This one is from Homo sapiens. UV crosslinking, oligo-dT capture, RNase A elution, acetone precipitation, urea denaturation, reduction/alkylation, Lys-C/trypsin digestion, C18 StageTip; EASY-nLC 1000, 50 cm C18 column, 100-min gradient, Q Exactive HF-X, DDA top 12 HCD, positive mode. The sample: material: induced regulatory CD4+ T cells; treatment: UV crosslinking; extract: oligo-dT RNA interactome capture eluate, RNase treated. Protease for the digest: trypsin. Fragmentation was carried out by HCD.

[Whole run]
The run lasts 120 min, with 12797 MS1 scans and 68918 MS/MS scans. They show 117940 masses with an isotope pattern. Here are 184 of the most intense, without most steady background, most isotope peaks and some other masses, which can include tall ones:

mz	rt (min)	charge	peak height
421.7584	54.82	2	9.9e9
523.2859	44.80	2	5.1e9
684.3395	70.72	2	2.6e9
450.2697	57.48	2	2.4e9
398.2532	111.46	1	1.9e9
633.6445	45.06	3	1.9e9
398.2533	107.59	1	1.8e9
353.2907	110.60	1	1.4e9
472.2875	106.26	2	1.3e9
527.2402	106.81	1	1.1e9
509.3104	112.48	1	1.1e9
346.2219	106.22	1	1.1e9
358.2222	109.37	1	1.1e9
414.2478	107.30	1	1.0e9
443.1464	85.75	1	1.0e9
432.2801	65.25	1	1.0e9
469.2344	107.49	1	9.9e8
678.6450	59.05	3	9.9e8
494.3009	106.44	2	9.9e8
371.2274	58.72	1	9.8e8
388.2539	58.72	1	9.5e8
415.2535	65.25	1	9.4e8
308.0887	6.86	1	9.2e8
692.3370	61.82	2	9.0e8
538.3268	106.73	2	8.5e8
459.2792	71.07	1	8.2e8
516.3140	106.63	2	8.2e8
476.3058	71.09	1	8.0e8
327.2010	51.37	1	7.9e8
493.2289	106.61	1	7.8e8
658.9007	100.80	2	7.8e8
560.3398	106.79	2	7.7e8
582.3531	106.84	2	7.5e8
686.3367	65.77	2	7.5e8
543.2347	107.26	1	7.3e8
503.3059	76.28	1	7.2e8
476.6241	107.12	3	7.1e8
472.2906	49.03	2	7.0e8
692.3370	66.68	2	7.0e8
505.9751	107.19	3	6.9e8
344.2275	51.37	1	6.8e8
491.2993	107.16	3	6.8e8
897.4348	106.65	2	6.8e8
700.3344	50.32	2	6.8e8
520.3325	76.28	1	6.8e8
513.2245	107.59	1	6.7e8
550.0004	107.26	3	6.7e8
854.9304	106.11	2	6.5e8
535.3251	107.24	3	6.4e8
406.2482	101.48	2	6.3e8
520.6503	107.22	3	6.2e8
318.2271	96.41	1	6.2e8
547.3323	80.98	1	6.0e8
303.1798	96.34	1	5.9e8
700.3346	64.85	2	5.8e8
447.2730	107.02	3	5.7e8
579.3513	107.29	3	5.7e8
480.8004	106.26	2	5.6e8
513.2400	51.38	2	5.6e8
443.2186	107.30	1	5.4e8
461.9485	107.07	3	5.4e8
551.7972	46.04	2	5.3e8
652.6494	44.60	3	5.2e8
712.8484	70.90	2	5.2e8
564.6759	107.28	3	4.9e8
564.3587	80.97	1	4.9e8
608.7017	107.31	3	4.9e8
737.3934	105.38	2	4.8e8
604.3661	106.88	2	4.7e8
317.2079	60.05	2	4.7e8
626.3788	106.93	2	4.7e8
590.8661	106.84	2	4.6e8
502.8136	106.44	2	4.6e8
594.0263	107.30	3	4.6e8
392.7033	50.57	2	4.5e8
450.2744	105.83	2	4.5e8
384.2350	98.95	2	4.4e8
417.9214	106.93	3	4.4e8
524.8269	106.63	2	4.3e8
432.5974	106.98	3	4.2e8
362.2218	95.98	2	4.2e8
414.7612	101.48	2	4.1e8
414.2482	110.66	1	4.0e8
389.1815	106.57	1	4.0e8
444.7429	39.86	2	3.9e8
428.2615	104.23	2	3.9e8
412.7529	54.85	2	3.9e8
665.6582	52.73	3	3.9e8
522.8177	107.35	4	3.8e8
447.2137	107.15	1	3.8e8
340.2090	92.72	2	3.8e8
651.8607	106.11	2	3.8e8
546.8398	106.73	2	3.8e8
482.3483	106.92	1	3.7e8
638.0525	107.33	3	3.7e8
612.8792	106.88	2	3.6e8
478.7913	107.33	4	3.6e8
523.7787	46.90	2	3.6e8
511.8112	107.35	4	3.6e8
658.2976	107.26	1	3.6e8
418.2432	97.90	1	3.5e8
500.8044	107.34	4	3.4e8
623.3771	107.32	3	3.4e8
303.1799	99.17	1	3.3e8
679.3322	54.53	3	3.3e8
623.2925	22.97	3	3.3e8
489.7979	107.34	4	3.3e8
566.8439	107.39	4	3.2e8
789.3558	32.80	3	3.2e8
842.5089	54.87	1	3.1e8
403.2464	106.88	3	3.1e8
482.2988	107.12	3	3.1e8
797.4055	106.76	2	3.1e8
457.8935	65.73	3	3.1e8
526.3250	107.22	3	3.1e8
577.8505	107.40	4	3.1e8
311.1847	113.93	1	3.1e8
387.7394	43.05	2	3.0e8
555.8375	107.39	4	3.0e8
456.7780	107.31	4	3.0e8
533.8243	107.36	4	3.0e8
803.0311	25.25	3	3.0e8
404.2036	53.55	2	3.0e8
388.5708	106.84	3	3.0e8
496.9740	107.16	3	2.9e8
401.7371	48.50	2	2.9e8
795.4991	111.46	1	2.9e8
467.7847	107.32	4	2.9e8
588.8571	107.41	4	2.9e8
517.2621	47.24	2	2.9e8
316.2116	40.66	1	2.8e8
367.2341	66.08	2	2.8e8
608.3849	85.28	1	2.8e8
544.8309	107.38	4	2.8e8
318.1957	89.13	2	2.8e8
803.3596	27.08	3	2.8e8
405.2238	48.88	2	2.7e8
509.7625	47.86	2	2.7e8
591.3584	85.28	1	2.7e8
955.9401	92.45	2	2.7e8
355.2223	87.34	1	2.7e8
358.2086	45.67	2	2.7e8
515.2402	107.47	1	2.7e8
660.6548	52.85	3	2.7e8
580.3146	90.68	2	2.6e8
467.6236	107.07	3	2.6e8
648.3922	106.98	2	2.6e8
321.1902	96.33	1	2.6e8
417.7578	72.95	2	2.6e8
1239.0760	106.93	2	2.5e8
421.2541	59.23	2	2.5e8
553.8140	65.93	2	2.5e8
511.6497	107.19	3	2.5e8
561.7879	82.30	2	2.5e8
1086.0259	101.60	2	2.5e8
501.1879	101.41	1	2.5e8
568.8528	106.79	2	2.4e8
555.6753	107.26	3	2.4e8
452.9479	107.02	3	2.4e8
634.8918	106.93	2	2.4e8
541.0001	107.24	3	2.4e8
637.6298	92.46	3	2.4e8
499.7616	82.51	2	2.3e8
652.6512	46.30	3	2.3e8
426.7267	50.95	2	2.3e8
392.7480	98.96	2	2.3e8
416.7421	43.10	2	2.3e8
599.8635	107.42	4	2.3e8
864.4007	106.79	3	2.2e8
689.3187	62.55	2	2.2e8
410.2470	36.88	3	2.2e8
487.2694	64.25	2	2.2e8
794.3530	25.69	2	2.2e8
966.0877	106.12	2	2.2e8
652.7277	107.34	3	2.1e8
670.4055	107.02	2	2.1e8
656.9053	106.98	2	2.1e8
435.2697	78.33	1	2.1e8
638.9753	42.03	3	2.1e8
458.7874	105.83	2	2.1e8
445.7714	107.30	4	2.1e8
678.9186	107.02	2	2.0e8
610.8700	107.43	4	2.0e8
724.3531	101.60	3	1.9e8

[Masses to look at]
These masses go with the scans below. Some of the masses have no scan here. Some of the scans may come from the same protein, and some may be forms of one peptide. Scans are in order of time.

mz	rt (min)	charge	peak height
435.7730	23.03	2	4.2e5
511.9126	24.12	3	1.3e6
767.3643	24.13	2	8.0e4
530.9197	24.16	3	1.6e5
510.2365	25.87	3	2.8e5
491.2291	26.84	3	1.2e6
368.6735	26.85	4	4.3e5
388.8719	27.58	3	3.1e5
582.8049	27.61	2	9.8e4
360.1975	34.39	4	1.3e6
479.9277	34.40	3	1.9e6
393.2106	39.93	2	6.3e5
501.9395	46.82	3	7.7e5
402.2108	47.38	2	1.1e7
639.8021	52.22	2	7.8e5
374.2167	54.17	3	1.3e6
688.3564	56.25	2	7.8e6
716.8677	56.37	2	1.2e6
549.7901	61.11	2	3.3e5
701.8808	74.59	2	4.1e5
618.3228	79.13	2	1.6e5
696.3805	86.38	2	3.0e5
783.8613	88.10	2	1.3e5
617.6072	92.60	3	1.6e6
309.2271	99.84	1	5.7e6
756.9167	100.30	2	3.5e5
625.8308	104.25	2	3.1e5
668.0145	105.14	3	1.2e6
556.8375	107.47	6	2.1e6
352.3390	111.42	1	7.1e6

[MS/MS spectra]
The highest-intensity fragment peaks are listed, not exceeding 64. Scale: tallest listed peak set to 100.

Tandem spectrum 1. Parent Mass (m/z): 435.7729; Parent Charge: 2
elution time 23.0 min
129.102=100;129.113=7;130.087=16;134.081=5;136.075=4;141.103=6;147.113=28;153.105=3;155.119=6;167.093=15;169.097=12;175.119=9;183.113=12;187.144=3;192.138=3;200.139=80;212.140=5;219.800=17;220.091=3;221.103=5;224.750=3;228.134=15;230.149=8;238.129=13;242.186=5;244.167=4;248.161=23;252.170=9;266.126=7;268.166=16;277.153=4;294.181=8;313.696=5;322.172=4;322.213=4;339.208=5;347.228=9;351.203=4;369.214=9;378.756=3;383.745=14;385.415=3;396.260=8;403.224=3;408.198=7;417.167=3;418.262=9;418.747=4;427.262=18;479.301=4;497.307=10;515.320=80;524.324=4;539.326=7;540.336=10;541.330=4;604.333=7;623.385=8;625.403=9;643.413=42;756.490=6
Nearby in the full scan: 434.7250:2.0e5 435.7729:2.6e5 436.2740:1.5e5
Best match: NLKPAVTK (99%)
Source protein: R3H domain-containing protein 1 (R3HDM1, Q15032)
Assigned peaks: 147.113 -> y1 +K, 248.161 -> y2 +T, 347.228 -> y3 +V, 418.262 -> y4 +A, 515.320 -> y5 +P, 643.413 -> y6 +K, 322.213 -> y6 2+, 756.490 -> y7 +L, 378.756 -> y7 2+, 228.134 -> b2 +NL, 524.324 -> b5 +KPA, 623.385 -> b6 +V, 129.102 -> y1-H2O, 130.087 -> y1-NH3, 230.149 -> y2-H2O, 497.307 -> y5-H2O, 625.403 -> y6-H2O, 313.696 -> y6-NH3 2+, 339.208 -> b3-NH3, 200.139 -> a2, 427.262 -> precursor-NH3 2+, 141.103 -> internal-PA-CO, 169.097 -> internal-PA, 242.186 -> internal-LK, 268.166 -> internal-PAV, 369.214 -> internal-PAVT, 396.260 -> internal-KPAV

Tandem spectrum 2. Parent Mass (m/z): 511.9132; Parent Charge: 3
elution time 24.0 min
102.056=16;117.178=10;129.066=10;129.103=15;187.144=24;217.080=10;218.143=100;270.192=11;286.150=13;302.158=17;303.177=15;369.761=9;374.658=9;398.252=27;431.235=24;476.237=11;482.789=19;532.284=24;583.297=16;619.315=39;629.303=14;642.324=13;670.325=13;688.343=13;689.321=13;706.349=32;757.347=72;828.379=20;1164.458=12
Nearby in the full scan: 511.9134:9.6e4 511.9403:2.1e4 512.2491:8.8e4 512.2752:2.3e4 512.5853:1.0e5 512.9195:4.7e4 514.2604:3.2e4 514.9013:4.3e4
Best match: RLQDEDASSTQQR (99%)
Source protein: R3H domain-containing protein 1 (R3HDM1, Q15032)
Assigned peaks: 303.177 -> y2 +QR, 431.235 -> y3 +Q, 532.284 -> y4 +T, 619.315 -> y5 +S, 706.349 -> y6 +S, 689.321 -> y12 2+, 270.192 -> b2 +RL, 398.252 -> b3 +Q, 642.324 -> b5 +DE, 757.347 -> b6 +D, 828.379 -> b7 +A, 286.150 -> y2-NH3, 688.343 -> y6-H2O, 102.056 -> immonium E

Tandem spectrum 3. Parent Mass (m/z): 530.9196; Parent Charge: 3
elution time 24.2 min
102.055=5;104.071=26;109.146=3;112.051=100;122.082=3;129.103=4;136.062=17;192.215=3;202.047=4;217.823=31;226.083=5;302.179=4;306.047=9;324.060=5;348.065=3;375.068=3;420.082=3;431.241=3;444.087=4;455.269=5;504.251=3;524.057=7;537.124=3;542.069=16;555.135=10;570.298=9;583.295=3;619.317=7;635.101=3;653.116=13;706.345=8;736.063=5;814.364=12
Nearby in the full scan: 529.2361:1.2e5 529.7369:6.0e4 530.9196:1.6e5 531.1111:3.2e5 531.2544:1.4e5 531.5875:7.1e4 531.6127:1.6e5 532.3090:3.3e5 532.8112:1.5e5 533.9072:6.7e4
Best match: (cam)-RLQDEDASSTQQR (35%)
Source protein: R3H domain-containing protein 1 (R3HDM1, Q15032), if the peptide is right
Assigned peaks: 431.241 -> y3 +QQR, 619.317 -> y5 +ST, 706.345 -> y6 +S, 455.269 -> b3 +(cam)-RLQ, 570.298 -> b4 +D, 814.364 -> b6 +ED, 102.055 -> immonium E

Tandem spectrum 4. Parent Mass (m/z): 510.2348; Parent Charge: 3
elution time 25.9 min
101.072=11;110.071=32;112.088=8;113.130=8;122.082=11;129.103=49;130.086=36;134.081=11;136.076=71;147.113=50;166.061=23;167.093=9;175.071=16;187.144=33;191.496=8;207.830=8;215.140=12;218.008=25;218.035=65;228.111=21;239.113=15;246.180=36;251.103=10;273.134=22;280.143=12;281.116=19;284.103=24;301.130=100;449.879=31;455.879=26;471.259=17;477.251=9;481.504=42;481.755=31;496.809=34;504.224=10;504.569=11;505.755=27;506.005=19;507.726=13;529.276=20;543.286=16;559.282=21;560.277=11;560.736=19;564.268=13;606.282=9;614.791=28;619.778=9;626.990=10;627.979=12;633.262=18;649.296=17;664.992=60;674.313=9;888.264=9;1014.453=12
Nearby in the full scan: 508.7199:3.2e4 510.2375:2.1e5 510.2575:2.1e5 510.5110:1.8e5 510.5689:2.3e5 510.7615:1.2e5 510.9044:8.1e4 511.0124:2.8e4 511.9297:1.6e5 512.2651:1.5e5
Best match: YHTINGH(cam)NC(cam)EVK (70%)
Source protein: Heterogeneous nuclear ribonucleoprotein A3 (HNRNPA3, P51991), if the peptide is right
Assigned peaks: 147.113 -> y1 +K, 246.180 -> y2 +V, 649.296 -> y5 +NC(cam)E, 1014.453 -> y8 +NGH(cam), 507.726 -> y8 2+, 564.268 -> y9 2+ +I, 614.791 -> y10 2+ +T, 455.879 -> y11 3+ +H, 301.130 -> b2 +YH, 129.103 -> y1-H2O, 130.086 -> y1-NH3, 606.282 -> y10-NH3 2+, 674.313 -> y11-H2O 2+, 633.262 -> b10-H2O 2+, 273.134 -> a2, 110.071 -> immonium H, 136.076 -> immonium Y

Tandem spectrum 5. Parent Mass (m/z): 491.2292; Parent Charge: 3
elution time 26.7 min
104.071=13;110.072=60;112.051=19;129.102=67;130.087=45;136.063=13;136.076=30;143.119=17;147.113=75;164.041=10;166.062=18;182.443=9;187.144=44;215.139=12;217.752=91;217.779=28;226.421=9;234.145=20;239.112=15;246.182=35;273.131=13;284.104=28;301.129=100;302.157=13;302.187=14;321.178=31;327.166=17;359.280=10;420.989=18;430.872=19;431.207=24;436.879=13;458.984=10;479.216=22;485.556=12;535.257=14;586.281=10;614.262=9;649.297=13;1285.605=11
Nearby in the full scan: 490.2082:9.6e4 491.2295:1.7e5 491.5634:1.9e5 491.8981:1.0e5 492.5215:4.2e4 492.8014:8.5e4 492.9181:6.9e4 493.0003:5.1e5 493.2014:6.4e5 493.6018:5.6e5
Best match: YHTINGHNC(cam)EVK (99%)
Source protein: Heterogeneous nuclear ribonucleoprotein A3 (HNRNPA3, P51991)
Assigned peaks: 147.113 -> y1 +K, 246.182 -> y2 +V, 535.257 -> y4 +C(cam)E, 649.297 -> y5 +N, 479.216 -> y8 2+ +NGH, 586.281 -> y10 2+ +TI, 436.879 -> y11 3+ +H, 301.129 -> b2 +YH, 129.102 -> y1-H2O, 130.087 -> y1-NH3, 273.131 -> a2, 485.556 -> precursor-NH3 3+, 187.144 -> internal-TI-CO, 215.139 -> internal-TI, 239.112 -> internal-HT, 110.072 -> immonium H, 136.076 -> immonium Y

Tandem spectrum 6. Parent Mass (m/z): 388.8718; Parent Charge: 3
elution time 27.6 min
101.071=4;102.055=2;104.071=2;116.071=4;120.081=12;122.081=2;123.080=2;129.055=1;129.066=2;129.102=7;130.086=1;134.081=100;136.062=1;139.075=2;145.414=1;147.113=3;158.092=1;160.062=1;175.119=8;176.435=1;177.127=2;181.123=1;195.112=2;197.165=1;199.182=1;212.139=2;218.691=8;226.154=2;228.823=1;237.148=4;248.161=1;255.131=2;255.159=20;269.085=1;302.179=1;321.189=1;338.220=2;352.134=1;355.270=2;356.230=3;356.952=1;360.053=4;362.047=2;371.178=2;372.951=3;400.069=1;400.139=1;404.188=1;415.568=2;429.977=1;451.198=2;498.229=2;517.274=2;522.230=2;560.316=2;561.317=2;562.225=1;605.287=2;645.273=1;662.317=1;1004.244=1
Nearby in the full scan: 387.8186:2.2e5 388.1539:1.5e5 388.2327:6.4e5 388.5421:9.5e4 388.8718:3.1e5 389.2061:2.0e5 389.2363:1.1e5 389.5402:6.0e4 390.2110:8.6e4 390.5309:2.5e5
Best match: KVQFGNENTK (90%)
Source protein: RNA-binding protein 26 (RBM26, Q5T8P6)
Assigned peaks: 147.113 -> y1 +K, 248.161 -> y2 +T, 605.287 -> y5 +NEN, 662.317 -> y6 +G, 356.230 -> b3 +KVQ, 560.316 -> b5 +FG, 129.102 -> y1-H2O, 130.086 -> y1-NH3, 116.071 -> y2-NH3 2+, 645.273 -> y6-NH3, 338.220 -> b3-H2O, 101.071 -> immonium Q, 102.055 -> immonium E, 120.081 -> immonium F

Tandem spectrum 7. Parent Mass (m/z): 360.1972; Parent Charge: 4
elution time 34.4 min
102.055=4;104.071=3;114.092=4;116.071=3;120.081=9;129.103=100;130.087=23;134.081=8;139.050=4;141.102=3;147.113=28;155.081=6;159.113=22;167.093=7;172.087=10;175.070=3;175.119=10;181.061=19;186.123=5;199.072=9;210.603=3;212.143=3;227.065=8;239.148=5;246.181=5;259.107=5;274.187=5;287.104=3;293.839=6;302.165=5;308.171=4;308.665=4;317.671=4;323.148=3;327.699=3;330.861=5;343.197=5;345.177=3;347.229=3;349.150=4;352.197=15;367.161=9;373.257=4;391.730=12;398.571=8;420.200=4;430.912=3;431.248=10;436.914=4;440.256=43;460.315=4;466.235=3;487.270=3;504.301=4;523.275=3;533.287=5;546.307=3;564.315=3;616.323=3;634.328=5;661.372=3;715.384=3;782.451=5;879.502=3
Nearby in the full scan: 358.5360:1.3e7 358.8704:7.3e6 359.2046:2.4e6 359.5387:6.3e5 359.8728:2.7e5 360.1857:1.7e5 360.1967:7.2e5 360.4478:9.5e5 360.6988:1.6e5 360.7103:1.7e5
Best match: EDSVKPGAH(cam)LTVK (90%)
Source protein: Heterogeneous nuclear ribonucleoprotein A3 (HNRNPA3, P51991)
Assigned peaks: 147.113 -> y1 +K, 246.181 -> y2 +V, 347.229 -> y3 +T, 460.315 -> y4 +L, 327.699 -> y5 2+ +H(cam), 782.451 -> y7 +GA, 391.730 -> y7 2+, 879.502 -> y8 +P, 440.256 -> y8 2+, 293.839 -> y8 3+, 504.301 -> y9 2+ +K, 398.571 -> y11 3+ +SV, 436.914 -> y12 3+ +D, 129.103 -> y1-H2O, 130.087 -> y1-NH3, 431.248 -> y8-H2O 2+, 227.065 -> b2-H2O, 102.055 -> a1, 323.148 -> internal-GAH(cam), 420.200 -> internal-PGAH(cam), 634.328 -> internal-PGAH(cam)LT

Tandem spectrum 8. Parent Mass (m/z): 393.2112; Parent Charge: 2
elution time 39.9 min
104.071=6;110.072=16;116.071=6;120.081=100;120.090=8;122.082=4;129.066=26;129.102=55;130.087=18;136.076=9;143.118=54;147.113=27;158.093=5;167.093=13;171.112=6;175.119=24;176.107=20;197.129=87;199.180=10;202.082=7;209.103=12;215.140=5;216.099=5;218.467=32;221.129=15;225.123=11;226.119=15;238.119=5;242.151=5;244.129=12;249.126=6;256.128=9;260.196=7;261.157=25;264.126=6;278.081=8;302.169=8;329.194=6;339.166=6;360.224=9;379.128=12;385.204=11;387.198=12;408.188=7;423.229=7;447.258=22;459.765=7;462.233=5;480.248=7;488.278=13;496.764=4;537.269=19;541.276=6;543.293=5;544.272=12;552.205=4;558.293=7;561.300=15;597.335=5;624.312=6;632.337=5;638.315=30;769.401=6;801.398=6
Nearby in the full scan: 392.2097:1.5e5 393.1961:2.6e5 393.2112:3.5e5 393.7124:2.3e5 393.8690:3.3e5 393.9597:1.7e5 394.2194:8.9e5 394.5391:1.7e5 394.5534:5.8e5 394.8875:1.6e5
Best match: (pyro)-QINSVNK (99%)
Source protein: R3H domain-containing protein 1 (R3HDM1, Q15032)
Assigned peaks: 147.113 -> y1 +K, 261.157 -> y2 +N, 360.224 -> y3 +V, 447.258 -> y4 +S, 561.300 -> y5 +N, 225.123 -> b2 +(pyro)-QI, 339.166 -> b3 +N, 129.102 -> y1-H2O, 130.087 -> y1-NH3, 244.129 -> y2-NH3, 543.293 -> y5-H2O, 544.272 -> y5-NH3, 408.188 -> b4-H2O, 197.129 -> a2

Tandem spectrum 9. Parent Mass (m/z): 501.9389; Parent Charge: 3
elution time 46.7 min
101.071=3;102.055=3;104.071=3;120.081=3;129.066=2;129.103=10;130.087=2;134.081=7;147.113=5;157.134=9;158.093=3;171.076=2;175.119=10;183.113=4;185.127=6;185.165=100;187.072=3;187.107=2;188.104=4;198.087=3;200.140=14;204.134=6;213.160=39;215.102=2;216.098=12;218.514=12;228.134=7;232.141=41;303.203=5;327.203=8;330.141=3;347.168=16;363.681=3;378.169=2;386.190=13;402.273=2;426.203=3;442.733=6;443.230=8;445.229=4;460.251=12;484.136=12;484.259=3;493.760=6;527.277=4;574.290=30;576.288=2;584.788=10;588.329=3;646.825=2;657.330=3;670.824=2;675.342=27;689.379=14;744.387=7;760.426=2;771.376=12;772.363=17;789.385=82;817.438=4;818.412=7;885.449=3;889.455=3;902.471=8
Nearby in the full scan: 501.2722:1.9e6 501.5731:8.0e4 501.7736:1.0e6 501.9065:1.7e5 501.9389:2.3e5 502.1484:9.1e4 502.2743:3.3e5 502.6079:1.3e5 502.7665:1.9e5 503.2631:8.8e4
Best match: KAASTDLGAGETVVGK (90%)
Source protein: R3H domain-containing protein 1 (R3HDM1, Q15032)
Assigned peaks: 147.113 -> y1 +K, 204.134 -> y2 +G, 303.203 -> y3 +V, 402.273 -> y4 +V, 689.379 -> y7 +GET, 760.426 -> y8 +A, 817.438 -> y9 +G, 200.140 -> b2 +KA, 574.290 -> b6, 744.387 -> b8 +LG, 129.103 -> y1-H2O, 130.087 -> y1-NH3, 187.107 -> y2-NH3, 183.113 -> b2-NH3, 102.055 -> immonium E

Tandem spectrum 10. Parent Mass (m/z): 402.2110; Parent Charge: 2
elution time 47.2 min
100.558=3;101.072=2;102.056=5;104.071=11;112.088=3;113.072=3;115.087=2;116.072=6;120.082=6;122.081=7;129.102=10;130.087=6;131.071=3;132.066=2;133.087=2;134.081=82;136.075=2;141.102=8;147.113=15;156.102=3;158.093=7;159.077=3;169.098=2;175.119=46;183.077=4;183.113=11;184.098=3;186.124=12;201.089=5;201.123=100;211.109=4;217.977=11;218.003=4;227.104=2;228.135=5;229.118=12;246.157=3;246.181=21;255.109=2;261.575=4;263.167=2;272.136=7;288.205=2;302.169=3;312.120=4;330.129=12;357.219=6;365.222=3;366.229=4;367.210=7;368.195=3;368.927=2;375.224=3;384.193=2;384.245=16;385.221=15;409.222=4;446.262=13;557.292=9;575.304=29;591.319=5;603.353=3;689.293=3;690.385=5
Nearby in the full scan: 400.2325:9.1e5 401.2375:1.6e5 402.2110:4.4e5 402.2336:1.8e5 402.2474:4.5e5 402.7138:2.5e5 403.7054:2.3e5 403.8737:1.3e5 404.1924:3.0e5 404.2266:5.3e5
Best match: DLEAEVK (98%)
Source protein: R3H domain-containing protein 1 (R3HDM1, Q15032)
Assigned peaks: 147.113 -> y1 +K, 246.181 -> y2 +V, 375.224 -> y3 +E, 446.262 -> y4 +A, 575.304 -> y5 +E, 229.118 -> b2 +DL, 129.102 -> y1-H2O, 130.087 -> y1-NH3, 557.292 -> y5-H2O, 211.109 -> b2-H2O, 201.123 -> a2, 312.120 -> internal-EAE-H2O, 330.129 -> internal-EAE, 102.056 -> immonium E

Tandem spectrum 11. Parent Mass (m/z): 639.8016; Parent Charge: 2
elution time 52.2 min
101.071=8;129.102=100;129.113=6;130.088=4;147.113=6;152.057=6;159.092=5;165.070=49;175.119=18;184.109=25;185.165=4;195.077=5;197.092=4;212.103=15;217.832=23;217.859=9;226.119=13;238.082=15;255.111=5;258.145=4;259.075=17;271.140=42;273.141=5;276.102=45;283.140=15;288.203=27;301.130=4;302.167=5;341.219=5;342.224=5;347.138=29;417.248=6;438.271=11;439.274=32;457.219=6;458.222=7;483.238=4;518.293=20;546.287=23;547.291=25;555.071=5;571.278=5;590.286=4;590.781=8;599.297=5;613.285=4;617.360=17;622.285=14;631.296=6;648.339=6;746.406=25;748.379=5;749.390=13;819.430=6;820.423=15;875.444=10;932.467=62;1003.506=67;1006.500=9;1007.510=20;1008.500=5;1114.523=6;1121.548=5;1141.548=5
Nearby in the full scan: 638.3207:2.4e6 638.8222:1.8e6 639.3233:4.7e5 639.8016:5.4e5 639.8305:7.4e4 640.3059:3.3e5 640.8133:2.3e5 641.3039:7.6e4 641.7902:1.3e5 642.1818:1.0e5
Best match: M(ox)QAGEEVTELR (99%)
Source protein: RNA-binding protein 26 (RBM26, Q5T8P6)
Assigned peaks: 175.119 -> y1 +R, 288.203 -> y2 +L, 417.248 -> y3 +E, 518.293 -> y4 +T, 617.360 -> y5 +V, 746.406 -> y6 +E, 875.444 -> y7 +E, 932.467 -> y8 +G, 1003.506 -> y9 +A, 276.102 -> b2 +M(ox)Q, 347.138 -> b3 +A, 458.222 -> y8-NH3 2+, 212.103 -> b2-CH4SO, 259.075 -> b2-NH3, 283.140 -> b3-CH4SO, 631.296 -> precursor-NH3 2+, 101.071 -> immonium Q, 129.113 -> immonium R

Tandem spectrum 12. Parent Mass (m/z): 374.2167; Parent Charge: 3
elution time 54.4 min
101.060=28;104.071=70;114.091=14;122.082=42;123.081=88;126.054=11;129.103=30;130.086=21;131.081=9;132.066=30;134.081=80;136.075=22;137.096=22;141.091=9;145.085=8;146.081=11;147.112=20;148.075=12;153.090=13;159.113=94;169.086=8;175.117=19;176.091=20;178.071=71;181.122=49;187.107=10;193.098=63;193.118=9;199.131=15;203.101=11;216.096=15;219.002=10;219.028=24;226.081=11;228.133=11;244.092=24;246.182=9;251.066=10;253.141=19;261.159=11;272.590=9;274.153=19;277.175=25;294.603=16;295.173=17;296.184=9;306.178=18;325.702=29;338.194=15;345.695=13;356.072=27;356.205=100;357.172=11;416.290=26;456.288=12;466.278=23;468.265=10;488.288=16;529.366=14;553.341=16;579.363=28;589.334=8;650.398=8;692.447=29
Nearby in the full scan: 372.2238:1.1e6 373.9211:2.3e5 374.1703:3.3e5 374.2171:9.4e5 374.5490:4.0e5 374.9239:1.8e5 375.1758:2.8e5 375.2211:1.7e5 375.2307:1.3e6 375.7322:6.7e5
Best match: IFQTVTNGLK (90%)
Source protein: Mis18-binding protein 1 (MIS18BP1, Q6P0N0)
Assigned peaks: 147.112 -> y1 +K, 159.113 -> y3 2+ +GL, 261.159 -> b2 +IF, 589.334 -> b5 +QTV, 129.103 -> y1-H2O, 130.086 -> y1-NH3

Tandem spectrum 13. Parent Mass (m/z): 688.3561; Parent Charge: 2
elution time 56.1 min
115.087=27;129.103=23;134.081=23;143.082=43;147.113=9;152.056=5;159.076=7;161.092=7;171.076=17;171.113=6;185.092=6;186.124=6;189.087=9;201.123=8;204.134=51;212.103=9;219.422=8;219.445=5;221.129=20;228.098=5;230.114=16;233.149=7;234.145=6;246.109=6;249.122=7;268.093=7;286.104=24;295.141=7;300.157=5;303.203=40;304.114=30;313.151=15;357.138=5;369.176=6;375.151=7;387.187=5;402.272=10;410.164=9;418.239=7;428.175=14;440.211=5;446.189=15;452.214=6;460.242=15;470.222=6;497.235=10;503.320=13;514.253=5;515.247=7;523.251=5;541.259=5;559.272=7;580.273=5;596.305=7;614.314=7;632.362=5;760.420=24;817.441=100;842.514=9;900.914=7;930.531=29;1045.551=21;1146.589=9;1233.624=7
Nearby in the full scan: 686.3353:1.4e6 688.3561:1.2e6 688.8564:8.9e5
Relative to scan 9, this peptide measures about 128.10 Da lighter. Shared peaks include that scan's y1, y2, y3, y4, y8 and y9. Shifted by that mass: scan 9's b6 to 446.189 (b5 here).
Best match: AASTDLGAGETVVGK (99%)
Source protein: R3H domain-containing protein 1 (R3HDM1, Q15032)
Assigned peaks: 147.113 -> y1 +K, 204.134 -> y2 +G, 303.203 -> y3 +V, 402.272 -> y4 +V, 503.320 -> y5 +T, 632.362 -> y6 +E, 760.420 -> y8 +AG, 817.441 -> y9 +G, 930.531 -> y10 +L, 1045.551 -> y11 +D, 1233.624 -> y13 +ST, 143.082 -> b2 +AA, 230.114 -> b3 +S, 446.189 -> b5 +TD, 559.272 -> b6 +L, 129.103 -> y1-H2O, 186.124 -> y2-H2O, 212.103 -> b3-H2O, 313.151 -> b4-H2O, 428.175 -> b5-H2O, 541.259 -> b6-H2O, 115.087 -> a2, 159.076 -> internal-AS, 161.092 -> internal-ST-CO, 171.076 -> internal-ST-H2O, 171.113 -> internal-LG, 189.087 -> internal-ST, 201.123 -> internal-TV, 286.104 -> internal-STD-H2O, 304.114 -> internal-STD, 375.151 -> internal-ASTD, 387.187 -> internal-TDLG

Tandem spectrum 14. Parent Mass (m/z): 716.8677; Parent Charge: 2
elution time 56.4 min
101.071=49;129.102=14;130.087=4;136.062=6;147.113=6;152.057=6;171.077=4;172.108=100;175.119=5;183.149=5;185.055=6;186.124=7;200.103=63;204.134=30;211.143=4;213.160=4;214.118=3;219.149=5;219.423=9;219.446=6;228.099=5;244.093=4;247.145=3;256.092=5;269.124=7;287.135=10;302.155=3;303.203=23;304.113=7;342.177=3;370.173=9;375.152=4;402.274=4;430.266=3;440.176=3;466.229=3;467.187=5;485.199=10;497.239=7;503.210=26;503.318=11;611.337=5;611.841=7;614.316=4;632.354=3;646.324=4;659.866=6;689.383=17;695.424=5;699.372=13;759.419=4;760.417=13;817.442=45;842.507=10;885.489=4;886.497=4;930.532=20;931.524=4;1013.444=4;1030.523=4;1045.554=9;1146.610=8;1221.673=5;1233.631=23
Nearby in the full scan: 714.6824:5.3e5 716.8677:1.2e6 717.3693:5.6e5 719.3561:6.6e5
Relative to scan 13, the neutral mass is about 57.02 Da heavier. The peaks in common include that scan's y4, y5, y6, y8, y9, y10, y11 and y13. Moved by the same mass: scan 13's b2 to 200.103, b3 to 287.135, b5 to 503.210.
Best match: (cam)-AASTDLGAGETVVGK (70%)
Source protein: R3H domain-containing protein 1 (R3HDM1, Q15032), if the peptide is right
Assigned peaks: 147.113 -> y1 +K, 204.134 -> y2 +G, 303.203 -> y3 +V, 402.274 -> y4 +V, 503.318 -> y5 +T, 632.354 -> y6 +E, 689.383 -> y7 +G, 760.417 -> y8 +A, 817.442 -> y9 +G, 930.532 -> y10 +L, 1045.554 -> y11 +D, 1146.610 -> y12 +T, 1233.631 -> y13 +S, 200.103 -> b2 +(cam)-AA, 287.135 -> b3 +S, 503.210 -> b5 +TD, 129.102 -> y1-H2O, 130.087 -> y1-NH3, 186.124 -> y2-H2O, 269.124 -> b3-H2O, 370.173 -> b4-H2O, 485.199 -> b5-H2O, 1013.444 -> b11-H2O, 101.071 -> a1, 172.108 -> a2, 304.113 -> internal-STD, 375.152 -> internal-ASTD

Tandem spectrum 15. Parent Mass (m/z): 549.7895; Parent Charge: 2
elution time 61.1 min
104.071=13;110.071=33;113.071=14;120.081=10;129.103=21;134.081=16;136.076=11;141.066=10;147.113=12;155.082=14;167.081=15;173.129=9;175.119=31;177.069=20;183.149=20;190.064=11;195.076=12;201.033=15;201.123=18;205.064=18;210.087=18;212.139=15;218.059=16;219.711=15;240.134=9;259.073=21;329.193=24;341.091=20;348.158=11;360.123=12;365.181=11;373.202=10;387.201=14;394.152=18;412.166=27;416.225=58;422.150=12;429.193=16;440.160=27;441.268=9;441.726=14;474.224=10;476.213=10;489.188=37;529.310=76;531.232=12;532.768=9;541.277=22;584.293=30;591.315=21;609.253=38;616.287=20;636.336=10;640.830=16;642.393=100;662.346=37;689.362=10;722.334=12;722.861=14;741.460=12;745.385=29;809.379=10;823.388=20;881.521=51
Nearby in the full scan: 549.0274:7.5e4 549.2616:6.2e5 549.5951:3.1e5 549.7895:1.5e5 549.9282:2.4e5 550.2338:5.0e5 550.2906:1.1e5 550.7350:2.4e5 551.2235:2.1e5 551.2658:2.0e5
Best match: GC(cam)GT(-h2o)VLLSGPR (90%)
Source protein: Large ribosomal subunit protein eL18 (RPL18, Q07020)
Assigned peaks: 175.119 -> y1 +R, 329.193 -> y3 +GP, 416.225 -> y4 +S, 529.310 -> y5 +L, 642.393 -> y6 +L, 741.460 -> y7 +V, 881.521 -> y9 +GT(-h2o), 441.268 -> y9 2+, 218.059 -> b2 +GC(cam), 190.064 -> a2, 541.277 -> precursor-NH3 2+, 240.134 -> internal-GT(-h2o)V

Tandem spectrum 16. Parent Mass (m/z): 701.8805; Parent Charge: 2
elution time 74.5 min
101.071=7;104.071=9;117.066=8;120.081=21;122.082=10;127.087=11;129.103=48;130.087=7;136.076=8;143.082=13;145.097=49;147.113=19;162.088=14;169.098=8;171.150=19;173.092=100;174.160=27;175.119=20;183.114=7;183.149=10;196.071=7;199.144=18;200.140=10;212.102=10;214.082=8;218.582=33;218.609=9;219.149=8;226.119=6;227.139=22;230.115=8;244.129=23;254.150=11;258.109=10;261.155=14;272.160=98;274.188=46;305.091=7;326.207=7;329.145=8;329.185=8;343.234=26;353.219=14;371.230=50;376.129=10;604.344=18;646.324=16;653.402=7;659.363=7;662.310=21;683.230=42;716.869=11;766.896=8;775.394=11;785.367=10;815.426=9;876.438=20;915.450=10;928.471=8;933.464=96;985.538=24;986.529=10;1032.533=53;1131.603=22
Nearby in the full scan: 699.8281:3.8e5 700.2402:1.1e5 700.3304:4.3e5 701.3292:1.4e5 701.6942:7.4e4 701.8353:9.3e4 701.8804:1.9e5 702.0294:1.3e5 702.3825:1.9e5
Best match: TAVVVGTITD(cam)DVR (35%); else TAVVVGTITDD(cam)VR (35%)
These differ only in where the modification sits.
Source protein: Large ribosomal subunit protein eL18 (RPL18, Q07020), if the peptide is right
Assigned peaks, assuming the first: 175.119 -> y1 +R, 274.188 -> y2 +V, 662.310 -> y5 +TD(cam)D, 775.394 -> y6 +I, 876.438 -> y7 +T, 933.464 -> y8 +G, 1032.533 -> y9 +V, 1131.603 -> y10 +V, 173.092 -> b2 +TA, 272.160 -> b3 +V, 371.230 -> b4 +V, 915.450 -> y8-H2O, 254.150 -> b3-H2O, 353.219 -> b4-H2O, 145.097 -> a2, 343.234 -> a4, 171.150 -> internal-VV-CO, 199.144 -> internal-VV

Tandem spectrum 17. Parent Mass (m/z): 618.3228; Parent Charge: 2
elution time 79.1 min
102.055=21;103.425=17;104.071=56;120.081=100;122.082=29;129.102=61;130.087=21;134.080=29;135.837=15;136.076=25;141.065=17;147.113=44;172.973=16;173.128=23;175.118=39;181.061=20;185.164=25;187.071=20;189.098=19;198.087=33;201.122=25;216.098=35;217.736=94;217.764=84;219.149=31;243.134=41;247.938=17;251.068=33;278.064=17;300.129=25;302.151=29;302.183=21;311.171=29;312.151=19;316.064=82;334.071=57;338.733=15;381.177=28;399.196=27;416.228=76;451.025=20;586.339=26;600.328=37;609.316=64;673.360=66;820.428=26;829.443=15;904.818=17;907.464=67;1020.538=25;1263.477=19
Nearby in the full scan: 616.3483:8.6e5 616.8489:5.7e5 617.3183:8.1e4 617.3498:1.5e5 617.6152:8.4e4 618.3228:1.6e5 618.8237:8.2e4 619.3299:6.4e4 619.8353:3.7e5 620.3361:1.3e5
Best match: QSISFSGLPSGR (99%)
Source protein: mRNA decay activator protein ZFP36 (ZFP36, P26651)
Assigned peaks: 175.118 -> y1 +R, 416.228 -> y4 +PSG, 586.339 -> y6 +GL, 673.360 -> y7 +S, 907.464 -> y9 +SF, 1020.538 -> y10 +I, 216.098 -> b2 +QS, 820.428 -> b8, 302.151 -> y3-NH3, 399.196 -> y4-NH3, 198.087 -> b2-H2O, 311.171 -> b3-H2O, 312.151 -> b3-NH3, 609.316 -> precursor-H2O 2+, 120.081 -> immonium F

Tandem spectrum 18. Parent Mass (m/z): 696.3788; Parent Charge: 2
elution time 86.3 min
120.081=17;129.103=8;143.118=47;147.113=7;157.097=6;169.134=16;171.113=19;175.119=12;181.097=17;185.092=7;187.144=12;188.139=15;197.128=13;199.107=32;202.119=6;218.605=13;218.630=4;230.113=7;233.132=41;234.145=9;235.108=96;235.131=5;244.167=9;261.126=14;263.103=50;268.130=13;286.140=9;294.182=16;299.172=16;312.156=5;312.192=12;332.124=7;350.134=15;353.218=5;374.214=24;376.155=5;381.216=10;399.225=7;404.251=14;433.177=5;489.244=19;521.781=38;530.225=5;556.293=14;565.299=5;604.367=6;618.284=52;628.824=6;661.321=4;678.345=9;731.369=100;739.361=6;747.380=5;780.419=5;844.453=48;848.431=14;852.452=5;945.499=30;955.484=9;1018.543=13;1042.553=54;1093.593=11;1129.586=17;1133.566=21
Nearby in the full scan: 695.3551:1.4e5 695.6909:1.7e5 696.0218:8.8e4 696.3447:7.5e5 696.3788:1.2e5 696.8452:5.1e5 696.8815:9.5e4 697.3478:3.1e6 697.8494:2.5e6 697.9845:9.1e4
Best match: (cam)-IQIQLTQSFEK (40%)
Source protein: R3H domain-containing protein 1 (R3HDM1, Q15032), if the peptide is right
Assigned peaks: 147.113 -> y1 +K, 739.361 -> y6, 852.452 -> y7 +L, 1093.593 -> y9 +IQ, 171.113 -> b1 +(cam)-I, 299.172 -> b2 +Q, 129.103 -> y1-H2O, 143.118 -> a1, 120.081 -> immonium F

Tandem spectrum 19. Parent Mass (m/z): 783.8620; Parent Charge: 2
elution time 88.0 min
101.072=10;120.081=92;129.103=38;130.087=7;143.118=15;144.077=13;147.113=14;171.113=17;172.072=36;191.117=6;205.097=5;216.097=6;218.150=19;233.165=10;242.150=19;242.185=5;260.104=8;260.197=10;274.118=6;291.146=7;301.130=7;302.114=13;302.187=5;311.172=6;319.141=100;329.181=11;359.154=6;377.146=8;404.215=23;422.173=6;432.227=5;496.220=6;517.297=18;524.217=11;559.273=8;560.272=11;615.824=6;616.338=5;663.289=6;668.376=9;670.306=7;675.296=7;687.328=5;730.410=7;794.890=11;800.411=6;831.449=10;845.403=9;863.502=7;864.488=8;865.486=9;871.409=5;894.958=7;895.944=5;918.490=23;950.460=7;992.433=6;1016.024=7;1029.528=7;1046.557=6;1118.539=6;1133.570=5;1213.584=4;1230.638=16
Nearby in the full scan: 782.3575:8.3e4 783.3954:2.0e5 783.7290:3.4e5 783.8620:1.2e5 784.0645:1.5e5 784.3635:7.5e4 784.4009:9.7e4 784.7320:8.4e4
Best match: AVAFGEM(ox)GLDYSYK (99%)
Source protein: 3'-5' RNA nuclease TATDN2 (TATDN2, Q93075)
Assigned peaks: 147.113 -> y1 +K, 560.272 -> y4 +YSY, 675.296 -> y5 +D, 845.403 -> y7 +GL, 992.433 -> y8 +M(ox), 663.289 -> y11 2+ +FGE, 171.113 -> b2 +AV, 242.150 -> b3 +A, 129.103 -> y1-H2O, 130.087 -> y1-NH3, 143.118 -> a2, 120.081 -> immonium F

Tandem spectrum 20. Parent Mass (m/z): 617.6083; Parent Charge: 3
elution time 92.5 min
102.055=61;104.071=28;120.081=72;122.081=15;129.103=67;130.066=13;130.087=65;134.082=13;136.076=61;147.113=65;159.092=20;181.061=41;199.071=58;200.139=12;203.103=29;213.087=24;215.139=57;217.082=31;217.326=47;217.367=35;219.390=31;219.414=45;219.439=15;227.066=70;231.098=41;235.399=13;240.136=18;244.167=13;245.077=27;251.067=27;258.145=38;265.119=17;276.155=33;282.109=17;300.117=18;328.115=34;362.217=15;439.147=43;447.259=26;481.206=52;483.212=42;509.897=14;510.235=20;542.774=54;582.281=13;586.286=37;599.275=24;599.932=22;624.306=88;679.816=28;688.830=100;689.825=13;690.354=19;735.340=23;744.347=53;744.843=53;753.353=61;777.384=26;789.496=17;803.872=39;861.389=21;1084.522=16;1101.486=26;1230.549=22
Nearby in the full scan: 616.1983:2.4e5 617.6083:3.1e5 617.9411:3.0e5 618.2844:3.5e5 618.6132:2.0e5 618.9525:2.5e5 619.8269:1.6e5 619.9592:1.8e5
Best match: EDTEEYNLRDYFEK (99%)
Source protein: Heterogeneous nuclear ribonucleoprotein A3 (HNRNPA3, P51991)
Assigned peaks: 147.113 -> y1 +K, 276.155 -> y2 +E, 586.286 -> y4 +YF, 542.774 -> y8 2+, 624.306 -> y9 2+ +Y, 688.830 -> y10 2+ +E, 753.353 -> y11 2+ +E, 803.872 -> y12 2+ +T, 861.389 -> y13 2+ +D, 245.077 -> b2 +ED, 129.103 -> y1-H2O, 130.087 -> y1-NH3, 258.145 -> y2-H2O, 130.066 -> y2-NH3 2+, 679.816 -> y10-H2O 2+, 744.347 -> y11-H2O 2+, 744.843 -> y11-NH3 2+, 227.066 -> b2-H2O, 328.115 -> b3-H2O, 102.055 -> a1, 217.082 -> a2, 203.103 -> internal-TE-CO, 213.087 -> internal-TE-H2O, 231.098 -> internal-TE, 120.081 -> immonium F, 136.076 -> immonium Y

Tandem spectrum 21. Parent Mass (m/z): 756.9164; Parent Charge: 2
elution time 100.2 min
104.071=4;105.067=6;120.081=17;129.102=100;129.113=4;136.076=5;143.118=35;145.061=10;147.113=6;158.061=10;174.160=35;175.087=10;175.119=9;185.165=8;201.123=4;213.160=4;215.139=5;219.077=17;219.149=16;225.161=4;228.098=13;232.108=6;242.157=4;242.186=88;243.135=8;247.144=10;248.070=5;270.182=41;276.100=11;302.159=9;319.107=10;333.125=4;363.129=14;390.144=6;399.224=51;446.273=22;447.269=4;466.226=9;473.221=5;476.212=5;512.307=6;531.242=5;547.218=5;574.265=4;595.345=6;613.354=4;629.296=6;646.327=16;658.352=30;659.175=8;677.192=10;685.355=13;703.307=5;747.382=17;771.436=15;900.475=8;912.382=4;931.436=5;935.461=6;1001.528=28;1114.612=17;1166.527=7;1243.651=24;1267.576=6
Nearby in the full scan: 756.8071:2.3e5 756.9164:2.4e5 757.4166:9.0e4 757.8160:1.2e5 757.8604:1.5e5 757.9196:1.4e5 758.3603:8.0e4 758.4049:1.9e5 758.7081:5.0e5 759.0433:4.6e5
Best match: (cam)-VLEITELPDGITR (65%)
Source protein: R3H domain-containing protein 1 (R3HDM1, Q15032), if the peptide is right
Assigned peaks: 175.119 -> y1 +R, 446.273 -> y4 +GIT, 658.352 -> y6 +PD, 771.436 -> y7 +L, 900.475 -> y8 +E, 1001.528 -> y9 +T, 1114.612 -> y10 +I, 1243.651 -> y11 +E, 270.182 -> b2 +(cam)-VL, 399.224 -> b3 +E, 512.307 -> b4 +I, 613.354 -> b5 +T, 595.345 -> b5-H2O, 129.102 -> a1, 242.186 -> a2, 215.139 -> internal-IT, 243.135 -> internal-LE, 473.221 -> internal-EITE, 129.113 -> immonium R

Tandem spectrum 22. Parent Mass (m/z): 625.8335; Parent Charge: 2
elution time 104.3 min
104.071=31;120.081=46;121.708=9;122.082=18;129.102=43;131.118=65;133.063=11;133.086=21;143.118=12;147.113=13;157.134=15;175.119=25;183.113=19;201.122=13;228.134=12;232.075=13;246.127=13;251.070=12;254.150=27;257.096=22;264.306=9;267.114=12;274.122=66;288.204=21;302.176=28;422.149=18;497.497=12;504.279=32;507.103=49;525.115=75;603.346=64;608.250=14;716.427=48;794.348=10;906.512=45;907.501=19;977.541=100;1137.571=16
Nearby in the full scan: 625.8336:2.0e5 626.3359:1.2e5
Best match: LC(cam)AW(kyn)LVSELR (90%)
Source protein: Protein FAM98A (FAM98A, Q8NCA5)
Assigned peaks: 175.119 -> y1 +R, 288.204 -> y2 +L, 504.279 -> y4 +SE, 603.346 -> y5 +V, 302.176 -> y5 2+, 716.427 -> y6 +L, 906.512 -> y7 +W(kyn), 977.541 -> y8 +A, 1137.571 -> y9 +C(cam), 274.122 -> b2 +LC(cam), 246.127 -> a2, 232.075 -> internal-C(cam)A, 422.149 -> internal-C(cam)AW(kyn)

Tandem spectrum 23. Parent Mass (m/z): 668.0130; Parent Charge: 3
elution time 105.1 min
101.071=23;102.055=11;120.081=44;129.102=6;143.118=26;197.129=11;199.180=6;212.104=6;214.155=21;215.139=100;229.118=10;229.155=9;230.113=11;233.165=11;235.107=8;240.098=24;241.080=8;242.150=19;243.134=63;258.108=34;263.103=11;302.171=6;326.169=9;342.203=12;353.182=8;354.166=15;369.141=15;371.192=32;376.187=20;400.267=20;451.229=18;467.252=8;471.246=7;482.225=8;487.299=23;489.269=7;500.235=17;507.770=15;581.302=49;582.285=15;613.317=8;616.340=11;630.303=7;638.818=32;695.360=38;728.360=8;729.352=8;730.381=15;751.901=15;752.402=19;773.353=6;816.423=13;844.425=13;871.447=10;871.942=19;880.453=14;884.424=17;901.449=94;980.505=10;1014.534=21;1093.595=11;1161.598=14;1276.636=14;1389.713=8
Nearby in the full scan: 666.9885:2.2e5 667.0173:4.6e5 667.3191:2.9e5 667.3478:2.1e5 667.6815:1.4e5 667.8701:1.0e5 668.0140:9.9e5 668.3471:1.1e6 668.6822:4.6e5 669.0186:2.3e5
Best match: LEQEILDFIGNNESPRK (99%)
Source protein: R3H domain-containing protein 1 (R3HDM1, Q15032)
Assigned peaks: 400.267 -> y3 +PRK, 487.299 -> y4 +S, 616.340 -> y5 +E, 730.381 -> y6 +N, 844.425 -> y7 +N, 901.449 -> y8 +G, 451.229 -> y8 2+, 1014.534 -> y9 +I, 507.770 -> y9 2+, 1161.598 -> y10 +F, 581.302 -> y10 2+, 1276.636 -> y11 +D, 638.818 -> y11 2+, 1389.713 -> y12 +L, 695.360 -> y12 2+, 751.901 -> y13 2+ +I, 816.423 -> y14 2+ +E, 880.453 -> y15 2+ +Q, 243.134 -> b2 +LE, 371.192 -> b3 +Q, 500.235 -> b4 +E, 613.317 -> b5 +I, 129.102 -> y1-H2O, 884.424 -> y8-NH3, 630.303 -> y11-NH3 2+, 871.447 -> y15-H2O 2+, 871.942 -> y15-NH3 2+, 353.182 -> b3-H2O, 354.166 -> b3-NH3, 482.225 -> b4-H2O, 215.139 -> a2, 229.118 -> internal-LD, 230.113 -> internal-EQ-CO, 235.107 -> internal-DF-CO, 240.098 -> internal-EQ-H2O, 258.108 -> internal-EQ, 263.103 -> internal-DF, 342.203 -> internal-ILD, 376.187 -> internal-LDF, 471.246 -> internal-EILD, 489.269 -> internal-ILDF, 101.071 -> immonium Q, 102.055 -> immonium E, 120.081 -> immonium F, 752.402 -> y13 2+ isotope

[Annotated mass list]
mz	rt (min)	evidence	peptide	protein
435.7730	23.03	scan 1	NLKPAVTK	R3HDM1
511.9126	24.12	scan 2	RLQDEDASSTQQR	R3HDM1
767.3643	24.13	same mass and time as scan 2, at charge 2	RLQDEDASSTQQR	R3HDM1
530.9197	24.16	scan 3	(cam)-RLQDEDASSTQQR (only a guess)	R3HDM1, if the peptide is right
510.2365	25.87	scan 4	YHTINGH(cam)NC(cam)EVK (uncertain)	HNRNPA3, if the peptide is right
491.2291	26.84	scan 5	YHTINGHNC(cam)EVK	HNRNPA3
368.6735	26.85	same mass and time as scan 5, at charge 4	YHTINGHNC(cam)EVK	HNRNPA3
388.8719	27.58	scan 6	KVQFGNENTK	RBM26
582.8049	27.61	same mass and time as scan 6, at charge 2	KVQFGNENTK	RBM26
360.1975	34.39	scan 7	EDSVKPGAH(cam)LTVK	HNRNPA3
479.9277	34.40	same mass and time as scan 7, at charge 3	EDSVKPGAH(cam)LTVK	HNRNPA3
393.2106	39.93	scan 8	(pyro)-QINSVNK	R3HDM1
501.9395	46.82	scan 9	KAASTDLGAGETVVGK	R3HDM1
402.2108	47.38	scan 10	DLEAEVK	R3HDM1
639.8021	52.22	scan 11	M(ox)QAGEEVTELR	RBM26
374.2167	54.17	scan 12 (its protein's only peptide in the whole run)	IFQTVTNGLK	MIS18BP1 (rests on one peptide)
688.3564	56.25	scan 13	AASTDLGAGETVVGK	R3HDM1
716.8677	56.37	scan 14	(cam)-AASTDLGAGETVVGK (uncertain)	R3HDM1, if the peptide is right
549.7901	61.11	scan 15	GC(cam)GT(-h2o)VLLSGPR	RPL18
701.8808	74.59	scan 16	TAVVVGTITD(cam)DVR (only a guess)	RPL18, if the peptide is right
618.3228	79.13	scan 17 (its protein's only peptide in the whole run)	QSISFSGLPSGR	ZFP36 (rests on one peptide)
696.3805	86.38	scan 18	(cam)-IQIQLTQSFEK (only a guess)	R3HDM1, if the peptide is right
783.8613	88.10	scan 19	AVAFGEM(ox)GLDYSYK	TATDN2
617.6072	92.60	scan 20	EDTEEYNLRDYFEK	HNRNPA3
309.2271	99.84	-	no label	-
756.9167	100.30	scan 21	(cam)-VLEITELPDGITR (uncertain)	R3HDM1, if the peptide is right
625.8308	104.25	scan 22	LC(cam)AW(kyn)LVSELR	FAM98A
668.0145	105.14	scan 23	LEQEILDFIGNNESPRK	R3HDM1
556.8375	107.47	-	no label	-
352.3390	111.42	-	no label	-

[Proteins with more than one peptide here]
- Scans 1, 2, 8, 9, 10, 13 and 23: 7 peptides of R3H domain-containing protein 1 (R3HDM1, Q15032). These scans cover residues 18-24, 174-190, 314-326, 371-378, 970-985 and 1072-1078 of its 1099 residues. Scans 3, 14, 18 and 21 may belong here too.
- Scans 5, 7 and 20: 3 peptides of Heterogeneous nuclear ribonucleoprotein A3 (HNRNPA3, P51991). These scans cover residues 114-126, 135-148 and 188-199 of its 378 residues. Scan 4 may belong here too.
- Scans 6 and 11: 2 peptides of RNA-binding protein 26 (RBM26, Q5T8P6). These scans cover residues 524-533 and 825-835 of its 1007 residues.